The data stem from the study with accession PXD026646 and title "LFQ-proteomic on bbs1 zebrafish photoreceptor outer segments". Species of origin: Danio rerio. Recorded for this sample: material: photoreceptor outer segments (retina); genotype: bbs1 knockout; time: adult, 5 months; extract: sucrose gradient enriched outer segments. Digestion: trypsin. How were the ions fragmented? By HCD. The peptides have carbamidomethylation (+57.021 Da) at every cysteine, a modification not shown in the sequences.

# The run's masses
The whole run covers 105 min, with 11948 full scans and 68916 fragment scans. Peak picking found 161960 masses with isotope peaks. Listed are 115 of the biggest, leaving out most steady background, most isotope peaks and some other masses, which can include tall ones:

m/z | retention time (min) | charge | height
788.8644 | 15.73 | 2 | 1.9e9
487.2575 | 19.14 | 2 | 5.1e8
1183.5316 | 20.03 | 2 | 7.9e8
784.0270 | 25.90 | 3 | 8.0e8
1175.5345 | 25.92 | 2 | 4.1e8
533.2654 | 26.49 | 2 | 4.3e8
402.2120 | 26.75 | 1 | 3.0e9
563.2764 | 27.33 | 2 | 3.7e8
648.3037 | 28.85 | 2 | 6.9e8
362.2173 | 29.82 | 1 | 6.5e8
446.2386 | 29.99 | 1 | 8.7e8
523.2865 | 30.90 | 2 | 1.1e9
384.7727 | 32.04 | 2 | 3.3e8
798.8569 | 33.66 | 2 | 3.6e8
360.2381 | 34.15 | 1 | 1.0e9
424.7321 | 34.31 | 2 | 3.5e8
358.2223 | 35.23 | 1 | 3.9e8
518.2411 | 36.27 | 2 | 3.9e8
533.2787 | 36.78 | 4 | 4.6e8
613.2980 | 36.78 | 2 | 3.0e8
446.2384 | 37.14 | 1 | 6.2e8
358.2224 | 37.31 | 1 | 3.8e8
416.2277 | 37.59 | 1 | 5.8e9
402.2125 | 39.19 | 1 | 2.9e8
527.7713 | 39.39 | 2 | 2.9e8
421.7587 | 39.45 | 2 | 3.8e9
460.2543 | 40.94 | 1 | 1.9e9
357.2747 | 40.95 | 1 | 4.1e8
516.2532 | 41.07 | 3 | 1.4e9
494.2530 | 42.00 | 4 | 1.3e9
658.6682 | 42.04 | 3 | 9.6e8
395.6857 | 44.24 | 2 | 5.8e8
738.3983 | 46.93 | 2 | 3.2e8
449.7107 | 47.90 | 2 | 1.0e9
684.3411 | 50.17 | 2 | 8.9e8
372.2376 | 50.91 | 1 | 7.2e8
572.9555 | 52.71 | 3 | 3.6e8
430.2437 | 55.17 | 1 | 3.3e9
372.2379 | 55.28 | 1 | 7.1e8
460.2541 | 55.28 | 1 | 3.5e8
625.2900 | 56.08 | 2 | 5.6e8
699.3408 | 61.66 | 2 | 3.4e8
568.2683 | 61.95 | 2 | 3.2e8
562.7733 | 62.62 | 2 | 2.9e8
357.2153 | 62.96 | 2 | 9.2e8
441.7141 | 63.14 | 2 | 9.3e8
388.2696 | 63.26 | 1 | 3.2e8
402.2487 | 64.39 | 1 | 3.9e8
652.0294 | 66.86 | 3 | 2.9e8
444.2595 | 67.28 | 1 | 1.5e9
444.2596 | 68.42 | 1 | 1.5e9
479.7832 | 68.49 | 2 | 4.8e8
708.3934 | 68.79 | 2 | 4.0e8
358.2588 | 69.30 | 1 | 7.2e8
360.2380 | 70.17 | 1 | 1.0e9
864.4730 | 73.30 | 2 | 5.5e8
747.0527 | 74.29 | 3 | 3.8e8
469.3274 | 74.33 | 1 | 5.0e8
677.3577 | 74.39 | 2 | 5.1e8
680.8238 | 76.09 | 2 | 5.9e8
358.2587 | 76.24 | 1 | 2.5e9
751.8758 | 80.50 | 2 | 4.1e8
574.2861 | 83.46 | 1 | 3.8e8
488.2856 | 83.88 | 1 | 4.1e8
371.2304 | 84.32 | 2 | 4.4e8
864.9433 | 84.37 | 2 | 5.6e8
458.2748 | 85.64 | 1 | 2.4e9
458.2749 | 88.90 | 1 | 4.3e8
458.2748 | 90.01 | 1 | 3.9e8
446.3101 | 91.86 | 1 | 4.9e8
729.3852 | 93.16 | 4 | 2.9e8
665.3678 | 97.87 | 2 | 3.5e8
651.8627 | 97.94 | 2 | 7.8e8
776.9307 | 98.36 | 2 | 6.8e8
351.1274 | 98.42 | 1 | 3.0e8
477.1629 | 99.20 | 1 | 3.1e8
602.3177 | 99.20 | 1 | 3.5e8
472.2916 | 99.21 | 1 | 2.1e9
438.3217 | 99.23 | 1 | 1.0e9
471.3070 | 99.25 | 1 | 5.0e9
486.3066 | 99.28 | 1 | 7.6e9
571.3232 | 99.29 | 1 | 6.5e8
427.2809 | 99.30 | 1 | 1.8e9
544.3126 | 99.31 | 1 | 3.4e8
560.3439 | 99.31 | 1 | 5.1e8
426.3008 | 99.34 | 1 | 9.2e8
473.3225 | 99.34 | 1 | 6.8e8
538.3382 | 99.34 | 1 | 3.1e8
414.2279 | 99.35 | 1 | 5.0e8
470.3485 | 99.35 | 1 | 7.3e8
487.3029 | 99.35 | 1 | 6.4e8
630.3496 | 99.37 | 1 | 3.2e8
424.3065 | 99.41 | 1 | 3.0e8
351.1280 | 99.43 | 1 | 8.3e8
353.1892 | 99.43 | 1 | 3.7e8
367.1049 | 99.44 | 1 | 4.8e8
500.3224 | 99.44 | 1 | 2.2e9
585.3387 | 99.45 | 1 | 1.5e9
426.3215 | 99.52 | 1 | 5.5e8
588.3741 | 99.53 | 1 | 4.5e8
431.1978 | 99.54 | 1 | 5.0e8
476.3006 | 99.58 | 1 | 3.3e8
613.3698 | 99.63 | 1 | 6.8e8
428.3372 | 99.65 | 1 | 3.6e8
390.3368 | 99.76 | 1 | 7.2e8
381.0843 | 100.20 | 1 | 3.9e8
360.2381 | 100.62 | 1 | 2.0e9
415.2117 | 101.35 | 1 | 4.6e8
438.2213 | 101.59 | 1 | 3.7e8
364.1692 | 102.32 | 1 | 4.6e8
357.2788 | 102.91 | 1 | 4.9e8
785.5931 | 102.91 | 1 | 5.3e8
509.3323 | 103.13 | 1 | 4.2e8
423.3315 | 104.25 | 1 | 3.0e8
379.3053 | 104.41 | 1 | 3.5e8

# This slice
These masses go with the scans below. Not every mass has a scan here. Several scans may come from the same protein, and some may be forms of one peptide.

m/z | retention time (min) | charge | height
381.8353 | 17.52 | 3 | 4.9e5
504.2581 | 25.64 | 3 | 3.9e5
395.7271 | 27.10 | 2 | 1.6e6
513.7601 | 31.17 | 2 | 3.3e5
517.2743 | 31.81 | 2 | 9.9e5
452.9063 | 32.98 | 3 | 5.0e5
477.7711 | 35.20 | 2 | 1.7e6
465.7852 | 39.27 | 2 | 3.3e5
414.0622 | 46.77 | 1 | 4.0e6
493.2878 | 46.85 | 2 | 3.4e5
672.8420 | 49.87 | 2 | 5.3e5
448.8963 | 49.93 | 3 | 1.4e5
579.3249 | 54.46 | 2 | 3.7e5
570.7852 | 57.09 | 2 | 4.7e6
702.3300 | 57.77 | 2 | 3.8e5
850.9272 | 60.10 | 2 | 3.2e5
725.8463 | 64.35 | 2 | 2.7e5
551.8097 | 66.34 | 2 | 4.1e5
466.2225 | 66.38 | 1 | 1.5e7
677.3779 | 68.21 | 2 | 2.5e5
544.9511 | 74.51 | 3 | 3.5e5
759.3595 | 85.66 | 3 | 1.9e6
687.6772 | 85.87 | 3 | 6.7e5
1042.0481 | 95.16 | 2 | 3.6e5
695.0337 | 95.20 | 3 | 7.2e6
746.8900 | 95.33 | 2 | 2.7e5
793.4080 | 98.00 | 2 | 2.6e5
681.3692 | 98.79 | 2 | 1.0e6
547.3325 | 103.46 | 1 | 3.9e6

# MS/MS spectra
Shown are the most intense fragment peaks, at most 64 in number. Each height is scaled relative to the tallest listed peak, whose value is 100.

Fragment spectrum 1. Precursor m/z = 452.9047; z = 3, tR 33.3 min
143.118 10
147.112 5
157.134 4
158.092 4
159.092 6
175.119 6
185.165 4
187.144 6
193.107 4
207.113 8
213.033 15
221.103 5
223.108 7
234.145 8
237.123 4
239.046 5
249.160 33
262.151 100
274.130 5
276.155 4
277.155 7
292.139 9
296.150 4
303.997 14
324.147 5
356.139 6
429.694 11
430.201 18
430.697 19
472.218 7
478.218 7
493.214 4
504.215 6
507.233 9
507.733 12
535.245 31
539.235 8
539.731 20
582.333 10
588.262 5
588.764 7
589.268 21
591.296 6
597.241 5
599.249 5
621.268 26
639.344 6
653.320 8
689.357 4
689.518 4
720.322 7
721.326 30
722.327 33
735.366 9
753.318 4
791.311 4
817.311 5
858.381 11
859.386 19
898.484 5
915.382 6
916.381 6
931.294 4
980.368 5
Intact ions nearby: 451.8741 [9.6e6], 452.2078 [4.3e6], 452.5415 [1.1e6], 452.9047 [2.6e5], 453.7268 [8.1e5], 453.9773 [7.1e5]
Labelled peaks: 147.11 = y1; 234.15 = y2; 296.15 = y5²⁺; 478.22 = y4; 591.30 = y5; 653.32 = b6; 898.48 = y8
Peptide: SNEKPPLLEDSK
Confidence: 0.90
Protein: Peroxisomal biogenesis factor 19 isoform X1 (pex19, A0AC58GFJ1)

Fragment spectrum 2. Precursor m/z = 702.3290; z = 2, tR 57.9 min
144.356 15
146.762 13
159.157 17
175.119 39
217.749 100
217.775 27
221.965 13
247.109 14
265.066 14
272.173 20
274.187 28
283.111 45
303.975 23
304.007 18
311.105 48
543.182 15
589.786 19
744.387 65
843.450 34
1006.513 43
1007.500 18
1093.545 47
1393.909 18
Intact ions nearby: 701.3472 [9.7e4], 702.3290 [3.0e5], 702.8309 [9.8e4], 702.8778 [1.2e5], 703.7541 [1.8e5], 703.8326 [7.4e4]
Labelled peaks: 175.12 = y1; 247.11 = b2-CH4SO; 272.17 = y2; 283.11 = a2; 311.11 = b2; 543.18 = b4-H2O; 744.39 = y6; 843.45 = y7; 1006.51 = y8; 1093.55 = y9
Peptide: M(ox)YSYVTEELPR
Confidence: 0.99
Protein: S-formylglutathione hydrolase (esd, Q567K2)

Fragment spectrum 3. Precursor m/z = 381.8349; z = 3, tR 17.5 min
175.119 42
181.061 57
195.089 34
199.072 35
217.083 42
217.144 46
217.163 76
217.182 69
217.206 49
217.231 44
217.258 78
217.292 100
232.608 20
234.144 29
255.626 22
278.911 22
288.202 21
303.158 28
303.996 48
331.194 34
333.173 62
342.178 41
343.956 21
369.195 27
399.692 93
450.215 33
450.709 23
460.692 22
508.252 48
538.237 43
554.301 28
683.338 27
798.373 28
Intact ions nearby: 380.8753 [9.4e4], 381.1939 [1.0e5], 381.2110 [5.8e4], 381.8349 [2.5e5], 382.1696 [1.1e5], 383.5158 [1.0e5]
Labelled peaks: 175.12 = y1; 217.08 = a2; 288.20 = y2; 333.17 = y5-H2O²⁺; 342.18 = y5²⁺; 399.69 = y6²⁺; 450.22 = y7²⁺; 554.30 = y4; 683.34 = y5; 798.37 = y6
Peptide: EDTDEEHLR
Confidence: 0.99
Protein: Heterogeneous nuclear ribonucleoprotein A1a isoform X1 (hnrnpa1a, A0A8M9QHJ0)

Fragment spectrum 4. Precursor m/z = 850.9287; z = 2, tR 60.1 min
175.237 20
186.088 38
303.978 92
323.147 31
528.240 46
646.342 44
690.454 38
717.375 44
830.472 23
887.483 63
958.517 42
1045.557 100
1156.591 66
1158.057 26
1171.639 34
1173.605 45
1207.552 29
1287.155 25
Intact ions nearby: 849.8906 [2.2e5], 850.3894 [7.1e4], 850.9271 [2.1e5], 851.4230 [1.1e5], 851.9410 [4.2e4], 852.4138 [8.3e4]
Labelled peaks: 186.09 = b2; 528.24 = b5; 646.34 = y6; 717.38 = y7; 830.47 = y8; 887.48 = y9; 958.52 = y10; 1045.56 = y11; 1156.59 = y12-NH3; 1173.61 = y12
Peptide: NADNLQSAGLAGDDLVK
Confidence: 0.99
Protein: Peroxisomal biogenesis factor 19 isoform X1 (pex19, A0AC58GFJ1)

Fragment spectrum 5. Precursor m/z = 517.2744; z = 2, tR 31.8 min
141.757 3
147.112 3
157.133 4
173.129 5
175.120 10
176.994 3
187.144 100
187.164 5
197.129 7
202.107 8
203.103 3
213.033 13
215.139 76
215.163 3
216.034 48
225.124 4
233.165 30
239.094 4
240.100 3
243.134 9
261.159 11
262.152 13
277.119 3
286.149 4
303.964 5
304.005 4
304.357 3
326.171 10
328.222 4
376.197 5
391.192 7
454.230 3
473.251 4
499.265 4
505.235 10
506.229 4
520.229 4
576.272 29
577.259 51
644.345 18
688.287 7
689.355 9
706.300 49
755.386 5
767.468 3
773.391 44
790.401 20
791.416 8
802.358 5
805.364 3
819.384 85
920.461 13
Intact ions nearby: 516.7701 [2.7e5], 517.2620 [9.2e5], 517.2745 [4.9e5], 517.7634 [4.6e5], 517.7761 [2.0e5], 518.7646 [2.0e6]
Labelled peaks: 175.12 = y1; 215.14 = a2; 225.12 = b2-H2O; 243.13 = b2; 262.15 = y2; 326.17 = b3-H2O; 328.22 = internal ITL; 376.20 = y3; 505.24 = y4; 576.27 = y5; 689.36 = y6; 773.39 = y7-NH3; 790.40 = y7
Peptide: EITLAENSR via the M+1 peak
Confidence: 0.90
Protein: Lysosome membrane protein 2a (scarb2a, Q8JGR8)

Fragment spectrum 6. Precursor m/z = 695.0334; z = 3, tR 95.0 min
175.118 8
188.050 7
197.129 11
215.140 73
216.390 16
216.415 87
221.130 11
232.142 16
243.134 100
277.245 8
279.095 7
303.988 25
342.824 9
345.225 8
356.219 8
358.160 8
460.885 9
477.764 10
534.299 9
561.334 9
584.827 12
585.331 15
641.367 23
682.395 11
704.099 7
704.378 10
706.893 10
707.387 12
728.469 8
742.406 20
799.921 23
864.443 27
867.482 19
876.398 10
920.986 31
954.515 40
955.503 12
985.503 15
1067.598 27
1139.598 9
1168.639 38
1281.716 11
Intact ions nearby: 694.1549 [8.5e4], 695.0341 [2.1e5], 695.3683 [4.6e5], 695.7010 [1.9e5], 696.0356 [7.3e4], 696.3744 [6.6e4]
Labelled peaks: 175.12 = y1; 215.14 = a2; 232.14 = y2; 243.13 = b2; 345.23 = y3; 356.22 = b3; 358.16 = internal IED; 477.76 = y9²⁺; 534.30 = y10²⁺; 584.83 = y11²⁺; 585.33 = y11²⁺ 13C; 641.37 = y12²⁺; 682.40 = y6; 706.89 = y13²⁺; 742.41 = y14²⁺; 799.92 = y15²⁺; 864.44 = y16²⁺; 867.48 = y8; 920.99 = y17²⁺; 954.52 = y9; 985.50 = y18²⁺; 1067.60 = y10; 1168.64 = y11; 1281.72 = y12
Peptide: IEIEDAMLTLSGQHSIIGR
Confidence: 0.99
Protein: Superoxide dismutase [Cu-Zn] (sod1, O73872)

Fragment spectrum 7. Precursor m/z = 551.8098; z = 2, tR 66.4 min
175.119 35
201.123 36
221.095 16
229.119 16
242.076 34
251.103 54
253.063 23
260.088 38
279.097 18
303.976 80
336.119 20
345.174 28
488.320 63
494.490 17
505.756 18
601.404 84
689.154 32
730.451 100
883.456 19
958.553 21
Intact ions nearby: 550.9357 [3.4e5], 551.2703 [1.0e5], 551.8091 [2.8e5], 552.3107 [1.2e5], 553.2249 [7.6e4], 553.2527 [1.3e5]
Labelled peaks: 175.12 = y1; 201.12 = internal DL-CO; 229.12 = internal DL; 242.08 = b3-H2O; 260.09 = b3; 488.32 = y4; 601.40 = y5; 730.45 = y6; 958.55 = y8
Peptide: GSDLELTIVR
Confidence: 0.99
Protein: Isoleucine--tRNA ligase, cytoplasmic (iars1, A0A8N7UZX0)

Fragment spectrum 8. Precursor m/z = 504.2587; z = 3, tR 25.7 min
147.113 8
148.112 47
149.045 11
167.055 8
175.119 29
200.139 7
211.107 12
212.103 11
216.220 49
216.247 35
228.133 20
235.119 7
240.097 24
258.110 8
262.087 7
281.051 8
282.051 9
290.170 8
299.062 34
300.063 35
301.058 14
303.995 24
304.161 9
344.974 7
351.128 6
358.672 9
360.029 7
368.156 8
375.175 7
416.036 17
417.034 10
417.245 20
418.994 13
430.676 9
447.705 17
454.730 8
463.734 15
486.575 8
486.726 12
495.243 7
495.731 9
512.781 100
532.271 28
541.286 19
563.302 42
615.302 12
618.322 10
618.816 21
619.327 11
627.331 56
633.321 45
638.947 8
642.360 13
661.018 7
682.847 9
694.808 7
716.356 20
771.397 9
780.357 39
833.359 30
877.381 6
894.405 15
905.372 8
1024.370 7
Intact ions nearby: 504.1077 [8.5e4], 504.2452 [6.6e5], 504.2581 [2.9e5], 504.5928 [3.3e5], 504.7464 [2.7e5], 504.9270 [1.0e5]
Labelled peaks: 175.12 = y1; 240.10 = b2-H2O; 258.11 = b2; 368.16 = b3-H2O; 512.78 = y8²⁺; 563.30 = y9²⁺; 618.32 = y10-H2O²⁺; 618.82 = y10-NH3²⁺; 627.33 = y10²⁺; 642.36 = y5; 682.85 = y11-NH3²⁺; 771.40 = y6
Peptide: EQQTPREPEQLR
Confidence: 0.99
Protein: Heterogeneous nuclear ribonucleoprotein A1a isoform X1 (hnrnpa1a, A0A8M9QHJ0)
Further peaks fit a co-eluting peptide: LNM(ox)TDIER [z=2] - 228.13 = b2; 304.16 = y2; 417.25 = y3; 532.27 = y4; 633.32 = y5; 780.36 = y6

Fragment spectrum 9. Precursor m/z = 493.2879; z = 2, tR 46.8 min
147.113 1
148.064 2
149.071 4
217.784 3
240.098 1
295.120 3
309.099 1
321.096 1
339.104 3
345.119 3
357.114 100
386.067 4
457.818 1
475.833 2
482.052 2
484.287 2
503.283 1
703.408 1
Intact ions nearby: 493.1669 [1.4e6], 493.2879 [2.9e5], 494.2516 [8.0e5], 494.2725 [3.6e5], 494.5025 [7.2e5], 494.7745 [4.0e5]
Labelled peaks: 147.11 = y1; 240.10 = b2-NH3; 484.29 = precursor-H2O²⁺; 503.28 = y4
Peptide: QQLIDLQK
Confidence: 0.90
Protein: F-box only protein 44 (fbxo44.1, F1QSL6)

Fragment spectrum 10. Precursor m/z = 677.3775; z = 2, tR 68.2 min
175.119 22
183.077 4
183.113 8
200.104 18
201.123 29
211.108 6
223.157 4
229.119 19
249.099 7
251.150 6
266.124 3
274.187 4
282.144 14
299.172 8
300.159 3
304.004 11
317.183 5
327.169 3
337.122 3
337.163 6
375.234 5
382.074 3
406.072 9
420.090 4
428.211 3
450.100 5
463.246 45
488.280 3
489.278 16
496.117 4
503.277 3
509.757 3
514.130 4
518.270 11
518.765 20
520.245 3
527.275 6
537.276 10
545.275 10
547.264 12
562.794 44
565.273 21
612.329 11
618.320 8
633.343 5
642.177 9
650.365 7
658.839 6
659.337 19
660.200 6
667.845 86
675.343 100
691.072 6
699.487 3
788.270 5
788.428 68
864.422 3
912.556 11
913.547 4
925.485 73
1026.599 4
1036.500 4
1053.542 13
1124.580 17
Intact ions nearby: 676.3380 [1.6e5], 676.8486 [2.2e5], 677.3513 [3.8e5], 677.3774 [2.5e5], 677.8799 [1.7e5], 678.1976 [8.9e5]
Labelled peaks: 175.12 = y1; 183.08 = b2-NH3; 200.10 = b2; 488.28 = y4; 633.34 = y11-NH3²⁺; 912.56 = y8; 1026.60 = y9
Peptide: AQQNPTLLAELR
Confidence: 0.40
Protein: Dystrobrevin (dtnbb, A0A8M9PE99), if the peptide is right

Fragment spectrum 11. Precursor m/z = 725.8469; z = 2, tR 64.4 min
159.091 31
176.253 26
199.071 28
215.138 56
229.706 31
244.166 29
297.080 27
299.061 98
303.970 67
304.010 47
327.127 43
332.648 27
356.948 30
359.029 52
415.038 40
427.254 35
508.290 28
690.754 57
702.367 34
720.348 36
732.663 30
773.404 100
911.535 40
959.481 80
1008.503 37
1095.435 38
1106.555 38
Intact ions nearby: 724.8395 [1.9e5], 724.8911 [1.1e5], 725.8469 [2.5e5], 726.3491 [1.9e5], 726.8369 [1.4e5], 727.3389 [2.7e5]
Labelled peaks: 159.09 = imm W; 199.07 = b2-H2O; 327.13 = b3-H2O; 508.29 = y4; 702.37 = y6; 773.40 = y7; 959.48 = y8; 1106.56 = y9
Peptide: DTQFWAGHYGIR
Confidence: 0.90
Protein: F-box only protein 44 (fbxo44.1, F1QSL6)

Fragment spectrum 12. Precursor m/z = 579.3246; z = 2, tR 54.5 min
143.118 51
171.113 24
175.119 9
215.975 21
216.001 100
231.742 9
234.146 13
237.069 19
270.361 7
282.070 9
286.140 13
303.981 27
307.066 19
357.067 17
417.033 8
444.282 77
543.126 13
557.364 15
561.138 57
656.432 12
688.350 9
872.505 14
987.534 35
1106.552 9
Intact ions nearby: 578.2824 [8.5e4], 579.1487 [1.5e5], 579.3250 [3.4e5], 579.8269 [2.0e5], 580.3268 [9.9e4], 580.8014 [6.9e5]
Labelled peaks: 143.12 = a2; 171.11 = b2; 234.15 = y2; 286.14 = b3; 444.28 = y4; 557.36 = y5; 656.43 = y6; 872.51 = y8; 987.53 = y9
Peptide: AVDSEVIPLSK
Confidence: 0.99
Protein: Alpha-mannosidase (man2b1, A0A8M2BH83)

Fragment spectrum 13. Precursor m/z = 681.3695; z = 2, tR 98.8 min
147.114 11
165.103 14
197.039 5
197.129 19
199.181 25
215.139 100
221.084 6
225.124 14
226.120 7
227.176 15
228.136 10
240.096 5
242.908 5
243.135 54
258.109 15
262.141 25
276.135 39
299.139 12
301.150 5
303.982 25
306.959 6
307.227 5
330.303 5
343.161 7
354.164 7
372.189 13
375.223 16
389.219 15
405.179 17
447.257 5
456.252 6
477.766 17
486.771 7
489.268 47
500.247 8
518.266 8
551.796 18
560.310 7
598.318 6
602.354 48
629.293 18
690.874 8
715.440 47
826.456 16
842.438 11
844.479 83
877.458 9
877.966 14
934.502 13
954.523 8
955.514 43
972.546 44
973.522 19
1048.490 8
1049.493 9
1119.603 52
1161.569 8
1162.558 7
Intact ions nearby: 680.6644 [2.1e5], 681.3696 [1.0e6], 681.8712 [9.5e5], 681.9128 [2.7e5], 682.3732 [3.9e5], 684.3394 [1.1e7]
Labelled peaks: 147.11 = y1; 199.18 = internal LL-CO; 215.14 = a2; 225.12 = b2-H2O; 227.18 = internal LL; 228.14 = internal LN; 243.14 = b2; 258.11 = internal QE; 262.14 = y2; 276.14 = internal FQ; 343.16 = internal NLD; 372.19 = b3-H2O; 375.22 = y3; 389.22 = internal LFQ; 405.18 = internal FQE; 477.77 = y8-H2O²⁺; 486.77 = y8²⁺; 489.27 = y4; 500.25 = b4-H2O; 518.27 = b4; 551.80 = y9-NH3²⁺; 560.31 = y9²⁺; 602.35 = y5; 629.29 = b5-H2O; 715.44 = y6; 844.48 = y7; 954.52 = y8-H2O; 955.51 = y8-NH3; 972.55 = y8; 1119.60 = y9
Peptide: ELFQELLNLDK
Confidence: 0.99
Protein: DIRAS family, GTP-binding RAS-like 1 (diras1a, Q803Y2)

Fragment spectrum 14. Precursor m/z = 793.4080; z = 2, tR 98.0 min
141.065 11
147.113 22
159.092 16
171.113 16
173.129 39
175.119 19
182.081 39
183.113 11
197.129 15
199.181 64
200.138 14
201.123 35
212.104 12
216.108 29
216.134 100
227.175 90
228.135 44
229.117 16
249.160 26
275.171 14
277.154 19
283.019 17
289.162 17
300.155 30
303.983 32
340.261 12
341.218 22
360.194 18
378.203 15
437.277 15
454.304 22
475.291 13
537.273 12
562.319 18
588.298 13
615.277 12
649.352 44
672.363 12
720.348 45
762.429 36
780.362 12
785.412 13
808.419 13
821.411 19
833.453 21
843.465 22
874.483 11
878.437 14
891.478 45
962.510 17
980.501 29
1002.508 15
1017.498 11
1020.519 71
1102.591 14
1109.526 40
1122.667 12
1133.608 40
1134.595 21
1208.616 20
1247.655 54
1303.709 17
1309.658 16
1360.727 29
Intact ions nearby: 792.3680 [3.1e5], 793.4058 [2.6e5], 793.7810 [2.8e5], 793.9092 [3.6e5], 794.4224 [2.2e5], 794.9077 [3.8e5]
Labelled peaks: 175.12 = y1; 249.16 = a2; 277.15 = b2; 289.16 = y3; 360.19 = b3-H2O; 378.20 = b3; 588.30 = b5-H2O; 720.35 = y7; 980.50 = y9; 1208.62 = y11; 1309.66 = y12
Peptide: LYTVEFLSNMVGGR
Confidence: 0.99
Protein: Bleomycin hydrolase isoform X1 (blmh, A0AC58HA82)

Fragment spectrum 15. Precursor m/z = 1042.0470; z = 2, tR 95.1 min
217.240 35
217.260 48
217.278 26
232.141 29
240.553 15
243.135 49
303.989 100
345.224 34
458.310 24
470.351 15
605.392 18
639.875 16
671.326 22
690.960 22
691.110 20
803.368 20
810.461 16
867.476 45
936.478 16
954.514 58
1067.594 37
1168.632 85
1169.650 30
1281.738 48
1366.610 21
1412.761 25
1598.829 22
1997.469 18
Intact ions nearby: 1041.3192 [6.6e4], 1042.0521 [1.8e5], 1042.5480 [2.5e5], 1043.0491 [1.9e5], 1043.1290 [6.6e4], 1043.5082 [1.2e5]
Same neutral mass as scan 6, in a different charge state and at about the same time. The peaks in common include that scan's b2, y2, y3, y8, y9, y10, y11 and y12.
Labelled peaks: 232.14 = y2; 243.14 = b2; 345.22 = y3; 458.31 = y4; 671.33 = b6; 810.46 = y7; 867.48 = y8; 954.51 = y9; 1067.59 = y10; 1168.63 = y11; 1281.74 = y12; 1412.76 = y13; 1598.83 = y15
Peptide: IEIEDAMLTLSGQHSIIGR
Confidence: 0.99
Protein: Superoxide dismutase [Cu-Zn] (sod1, O73872)

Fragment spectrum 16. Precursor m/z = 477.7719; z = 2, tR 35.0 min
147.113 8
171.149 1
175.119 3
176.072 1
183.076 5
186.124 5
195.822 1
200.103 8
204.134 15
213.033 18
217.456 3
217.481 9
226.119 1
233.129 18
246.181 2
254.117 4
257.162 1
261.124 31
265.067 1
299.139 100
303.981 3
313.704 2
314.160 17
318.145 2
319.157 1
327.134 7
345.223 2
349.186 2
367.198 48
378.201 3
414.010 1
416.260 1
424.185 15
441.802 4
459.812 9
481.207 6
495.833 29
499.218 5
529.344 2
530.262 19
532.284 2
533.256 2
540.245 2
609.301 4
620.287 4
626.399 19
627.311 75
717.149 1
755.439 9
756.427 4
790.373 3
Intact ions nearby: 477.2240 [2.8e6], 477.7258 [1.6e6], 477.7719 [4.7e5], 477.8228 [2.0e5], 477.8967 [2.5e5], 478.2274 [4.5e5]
Labelled peaks: 175.12 = y1; 183.08 = b2-NH3; 200.10 = b2; 257.16 = y2-NH3; 313.70 = y6²⁺; 345.22 = y3; 416.26 = y4; 529.34 = y5; 626.40 = y6; 755.44 = y7
Peptide: AQEPLAAVR
Confidence: 0.90
Protein: UBX domain-containing protein 1 (ubxn1, Q6NXA9)

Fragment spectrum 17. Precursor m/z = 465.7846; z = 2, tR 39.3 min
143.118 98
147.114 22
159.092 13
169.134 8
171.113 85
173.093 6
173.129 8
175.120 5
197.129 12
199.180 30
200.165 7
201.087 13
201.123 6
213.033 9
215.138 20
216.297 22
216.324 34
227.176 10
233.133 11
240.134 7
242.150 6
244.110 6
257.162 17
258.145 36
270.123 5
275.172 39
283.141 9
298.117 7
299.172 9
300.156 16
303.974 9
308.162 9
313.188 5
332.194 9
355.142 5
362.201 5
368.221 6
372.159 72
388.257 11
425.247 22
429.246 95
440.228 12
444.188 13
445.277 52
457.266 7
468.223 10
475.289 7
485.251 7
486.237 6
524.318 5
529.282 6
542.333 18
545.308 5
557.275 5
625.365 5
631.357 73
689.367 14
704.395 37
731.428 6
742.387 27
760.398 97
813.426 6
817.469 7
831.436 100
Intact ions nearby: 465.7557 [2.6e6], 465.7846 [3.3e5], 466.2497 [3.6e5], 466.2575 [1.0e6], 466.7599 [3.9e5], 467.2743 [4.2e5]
Labelled peaks: 147.11 = y1; 173.09 = y4-NH3²⁺; 199.18 = a2; 227.18 = b2; 257.16 = y3-H2O; 258.15 = y3-NH3; 275.17 = y3; 362.20 = y4; 457.27 = precursor-NH3²⁺; 475.29 = y5; 704.40 = y7; 817.47 = y8
Peptide: LLTQLSAGK
Confidence: 0.99
Protein: Trafficking protein particle complex subunit 6b (trappc6b, F1QMV3)
Further peaks fit a co-eluting peptide: VAEWGIQK [z=2] - 171.11 = b2; 300.16 = b3; 388.26 = y3; 445.28 = y4; 486.24 = b4; 631.36 = y5; 760.40 = y6; 831.44 = y7

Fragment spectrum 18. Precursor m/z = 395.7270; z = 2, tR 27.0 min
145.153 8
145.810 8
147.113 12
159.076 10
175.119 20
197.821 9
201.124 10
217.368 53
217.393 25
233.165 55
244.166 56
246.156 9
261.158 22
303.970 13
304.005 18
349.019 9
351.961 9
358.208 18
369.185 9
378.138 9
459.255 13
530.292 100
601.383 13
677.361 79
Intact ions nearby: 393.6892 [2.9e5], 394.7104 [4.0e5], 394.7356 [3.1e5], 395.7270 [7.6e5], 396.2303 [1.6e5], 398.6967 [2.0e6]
Labelled peaks: 147.11 = y1; 233.17 = a2; 244.17 = y2; 261.16 = b2; 358.21 = y3; 459.26 = y4; 530.29 = y5; 677.36 = y6
Peptide: IFATNPK
Confidence: 0.99
Protein: Lysosome membrane protein 2a (scarb2a, Q8JGR8)

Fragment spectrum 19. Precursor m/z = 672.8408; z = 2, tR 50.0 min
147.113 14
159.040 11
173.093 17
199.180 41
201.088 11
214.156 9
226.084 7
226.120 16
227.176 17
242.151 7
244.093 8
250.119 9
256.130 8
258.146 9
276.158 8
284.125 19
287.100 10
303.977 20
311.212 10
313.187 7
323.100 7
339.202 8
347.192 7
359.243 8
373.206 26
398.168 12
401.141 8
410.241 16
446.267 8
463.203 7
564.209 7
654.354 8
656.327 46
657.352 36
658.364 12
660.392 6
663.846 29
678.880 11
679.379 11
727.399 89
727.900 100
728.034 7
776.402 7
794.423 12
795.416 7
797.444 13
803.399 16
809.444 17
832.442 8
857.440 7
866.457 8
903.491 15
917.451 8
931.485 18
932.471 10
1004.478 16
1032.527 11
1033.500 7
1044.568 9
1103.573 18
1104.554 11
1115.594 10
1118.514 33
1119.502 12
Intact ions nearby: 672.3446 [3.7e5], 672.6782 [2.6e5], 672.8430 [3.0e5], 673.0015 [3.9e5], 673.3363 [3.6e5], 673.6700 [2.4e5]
Labelled peaks: 147.11 = y1; 199.18 = a2; 227.18 = b2; 258.15 = y2-H2O; 276.16 = y2; 284.13 = internal PAD; 373.21 = y3; 410.24 = b4-H2O; 656.33 = y6; 663.85 = precursor-H2O²⁺; 803.40 = y7; 857.44 = b8; 917.45 = y8; 1004.48 = y9; 1118.51 = y10
Peptide: LINSNFPADPEK
Confidence: 0.99
Protein: S-formylglutathione hydrolase (esd, Q567K2)

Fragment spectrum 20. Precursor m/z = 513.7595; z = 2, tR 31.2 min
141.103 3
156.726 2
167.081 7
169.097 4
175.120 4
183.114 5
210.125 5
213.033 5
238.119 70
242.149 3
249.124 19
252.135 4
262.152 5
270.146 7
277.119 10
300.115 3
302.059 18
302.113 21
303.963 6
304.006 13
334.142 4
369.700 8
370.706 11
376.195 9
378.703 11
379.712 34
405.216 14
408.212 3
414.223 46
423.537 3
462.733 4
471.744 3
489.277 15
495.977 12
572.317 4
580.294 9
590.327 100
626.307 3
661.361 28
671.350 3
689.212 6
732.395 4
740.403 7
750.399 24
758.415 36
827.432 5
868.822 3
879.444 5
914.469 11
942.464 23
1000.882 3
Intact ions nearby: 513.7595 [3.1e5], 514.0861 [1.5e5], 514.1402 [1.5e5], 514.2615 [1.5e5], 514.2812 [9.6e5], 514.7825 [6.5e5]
Labelled peaks: 249.12 = a2; 277.12 = b2; 334.14 = b3; 408.21 = y4; 580.29 = y6; 732.40 = y8-H2O; 750.40 = y8; 879.44 = y9
Peptide: FEGITASSSK
Confidence: 0.90
Protein: Uncharacterized protein KIAA1143 homolog (wu:fa20b03, F1Q4N6)

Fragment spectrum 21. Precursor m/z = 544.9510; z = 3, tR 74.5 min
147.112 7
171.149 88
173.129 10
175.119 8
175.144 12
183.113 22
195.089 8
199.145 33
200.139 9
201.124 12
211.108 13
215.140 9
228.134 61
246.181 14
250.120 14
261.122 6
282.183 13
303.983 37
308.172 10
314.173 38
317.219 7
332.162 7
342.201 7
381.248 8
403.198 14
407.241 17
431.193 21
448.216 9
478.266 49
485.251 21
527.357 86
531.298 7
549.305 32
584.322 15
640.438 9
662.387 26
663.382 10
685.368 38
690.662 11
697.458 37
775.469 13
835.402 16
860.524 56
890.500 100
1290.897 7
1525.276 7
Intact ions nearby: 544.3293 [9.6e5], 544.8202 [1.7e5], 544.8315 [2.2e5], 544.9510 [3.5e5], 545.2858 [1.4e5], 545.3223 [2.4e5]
Labelled peaks: 175.12 = y1; 195.09 = b2; 308.17 = b3; 407.24 = b4; 485.25 = y3; 584.32 = y4; 685.37 = y5; 835.40 = b8
Peptide: GHLVPSDEITVFYR
Confidence: 0.90
Protein: Isoleucine--tRNA ligase, cytoplasmic (iars1, A0A8N7UZX0)
Further peaks fit a co-eluting peptide: VVDLLAPYAK [z=2] - 147.11 = y1; 199.15 = b2; 314.17 = b3; 478.27 = y4; 549.31 = y5; 662.39 = y6; 775.47 = y7; 890.50 = y8

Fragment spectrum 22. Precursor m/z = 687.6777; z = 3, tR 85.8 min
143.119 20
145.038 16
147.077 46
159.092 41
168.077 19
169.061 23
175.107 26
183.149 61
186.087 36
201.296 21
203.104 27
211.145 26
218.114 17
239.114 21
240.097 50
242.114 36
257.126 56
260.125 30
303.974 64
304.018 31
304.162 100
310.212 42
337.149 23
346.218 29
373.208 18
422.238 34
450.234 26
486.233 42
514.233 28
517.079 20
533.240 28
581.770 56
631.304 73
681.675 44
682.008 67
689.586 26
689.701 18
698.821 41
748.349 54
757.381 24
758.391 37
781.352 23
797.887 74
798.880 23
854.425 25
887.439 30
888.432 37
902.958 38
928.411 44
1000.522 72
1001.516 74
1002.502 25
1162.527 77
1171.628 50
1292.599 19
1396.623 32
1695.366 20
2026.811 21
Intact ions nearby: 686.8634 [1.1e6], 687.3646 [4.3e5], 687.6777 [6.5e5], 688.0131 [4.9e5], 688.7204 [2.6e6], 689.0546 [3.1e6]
Labelled peaks: 168.08 = b2-H2O; 169.06 = b2-NH3; 183.15 = internal PI-CO; 186.09 = b2; 211.15 = internal PI; 239.11 = b3-H2O; 240.10 = b3-NH3; 257.13 = b3; 304.16 = y2; 310.21 = internal PIV; 337.15 = b4-NH3; 450.23 = b5-NH3; 533.24 = y8²⁺; 581.77 = y9²⁺; 681.68 = precursor-H2O³⁺; 682.01 = precursor-NH3³⁺; 698.82 = y11²⁺; 748.35 = y12²⁺; 781.35 = y6; 797.89 = y13²⁺; 854.43 = y14²⁺; 902.96 = y15²⁺; 928.41 = y7; 1162.53 = y9; 1396.62 = y11
Peptide: QGAPIVVSFPHFYQADER
Confidence: 0.99
Protein: Lysosome membrane protein 2a (scarb2a, Q8JGR8)

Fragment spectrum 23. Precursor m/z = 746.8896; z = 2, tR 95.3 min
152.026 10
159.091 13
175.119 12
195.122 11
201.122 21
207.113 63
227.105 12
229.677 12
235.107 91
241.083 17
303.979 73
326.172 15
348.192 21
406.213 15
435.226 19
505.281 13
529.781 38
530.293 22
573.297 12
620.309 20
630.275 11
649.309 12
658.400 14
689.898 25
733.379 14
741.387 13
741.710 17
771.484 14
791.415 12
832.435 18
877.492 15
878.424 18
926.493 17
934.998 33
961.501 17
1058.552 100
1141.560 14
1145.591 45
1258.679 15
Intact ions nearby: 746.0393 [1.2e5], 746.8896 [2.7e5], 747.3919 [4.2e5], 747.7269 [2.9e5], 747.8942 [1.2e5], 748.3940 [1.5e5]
Labelled peaks: 201.12 = internal LS; 207.11 = a2; 227.11 = internal PE; 235.11 = b2; 326.17 = internal PEV; 348.19 = b3; 406.21 = y3; 435.23 = b4; 505.28 = y4; 529.78 = y9²⁺; 573.30 = y10²⁺; 620.31 = y5; 961.50 = y8; 1058.55 = y9; 1145.59 = y10; 1258.68 = y11
Peptide: SFLSPEVLDVMQK
Confidence: 0.99
Protein: Bleomycin hydrolase isoform X1 (blmh, A0AC58HA82)

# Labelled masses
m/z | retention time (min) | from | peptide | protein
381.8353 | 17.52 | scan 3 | EDTDEEHLR | hnrnpa1a
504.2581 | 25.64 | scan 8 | EQQTPREPEQLR | hnrnpa1a
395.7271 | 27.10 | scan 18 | IFATNPK | scarb2a
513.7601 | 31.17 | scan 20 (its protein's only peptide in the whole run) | FEGITASSSK | wu:fa20b03 (rests on one peptide)
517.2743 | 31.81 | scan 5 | EITLAENSR via the M+1 peak | scarb2a
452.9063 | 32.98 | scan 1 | SNEKPPLLEDSK | pex19
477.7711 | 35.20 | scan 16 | AQEPLAAVR | ubxn1
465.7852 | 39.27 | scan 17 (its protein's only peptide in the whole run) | LLTQLSAGK | trappc6b (rests on one peptide)
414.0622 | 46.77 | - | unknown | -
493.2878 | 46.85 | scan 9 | QQLIDLQK | fbxo44.1
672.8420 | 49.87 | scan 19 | LINSNFPADPEK | esd
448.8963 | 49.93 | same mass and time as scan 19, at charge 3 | LINSNFPADPEK | esd
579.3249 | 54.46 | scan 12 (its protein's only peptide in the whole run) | AVDSEVIPLSK | man2b1 (rests on one peptide)
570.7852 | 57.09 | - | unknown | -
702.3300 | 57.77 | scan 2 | M(ox)YSYVTEELPR | esd
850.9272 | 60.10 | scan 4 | NADNLQSAGLAGDDLVK | pex19
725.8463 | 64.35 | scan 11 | DTQFWAGHYGIR | fbxo44.1
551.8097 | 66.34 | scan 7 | GSDLELTIVR | iars1
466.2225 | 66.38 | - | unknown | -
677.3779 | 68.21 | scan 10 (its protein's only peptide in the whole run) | AQQNPTLLAELR (only a guess) | dtnbb, if the peptide is right (rests on one peptide)
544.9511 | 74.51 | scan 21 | GHLVPSDEITVFYR | iars1
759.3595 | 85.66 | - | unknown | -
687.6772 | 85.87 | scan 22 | QGAPIVVSFPHFYQADER | scarb2a
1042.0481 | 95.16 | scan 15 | IEIEDAMLTLSGQHSIIGR | sod1
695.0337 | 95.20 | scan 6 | IEIEDAMLTLSGQHSIIGR | sod1
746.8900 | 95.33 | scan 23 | SFLSPEVLDVMQK | blmh
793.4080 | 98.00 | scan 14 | LYTVEFLSNMVGGR | blmh
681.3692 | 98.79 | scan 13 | ELFQELLNLDK | diras1a
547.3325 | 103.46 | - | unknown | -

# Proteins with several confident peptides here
- Scans 1 and 4: 2 peptides of Peroxisomal biogenesis factor 19 isoform X1 (pex19, A0AC58GFJ1). These scans cover residues 109-120 and 190-206 of its 349 residues.
- Scans 2 and 19: 2 peptides of S-formylglutathione hydrolase (esd, Q567K2). These scans cover residues 120-142 of its 282 residues.
- Scans 3 and 8: 2 peptides of Heterogeneous nuclear ribonucleoprotein A1a isoform X1 (hnrnpa1a, A0A8M9QHJ0). These scans cover residues 27-38 and 138-146 of its 417 residues.
- Scans 5, 18 and 22: 3 peptides of Lysosome membrane protein 2a (scarb2a, Q8JGR8). These scans cover residues 42-50, 112-118 and 339-356 of its 531 residues.
- Scans 7 and 21: 2 peptides of Isoleucine--tRNA ligase, cytoplasmic (iars1, A0A8N7UZX0). These scans cover residues 1001-1014 and 1062-1071 of its 1271 residues.
- Scans 9 and 11: 2 peptides of F-box only protein 44 (fbxo44.1, F1QSL6). These scans cover residues 172-179 and 267-278 of its 297 residues.
- Scans 14 and 23: 2 peptides of Bleomycin hydrolase isoform X1 (blmh, A0AC58HA82). These scans cover residues 282-295 and 426-438 of its 453 residues.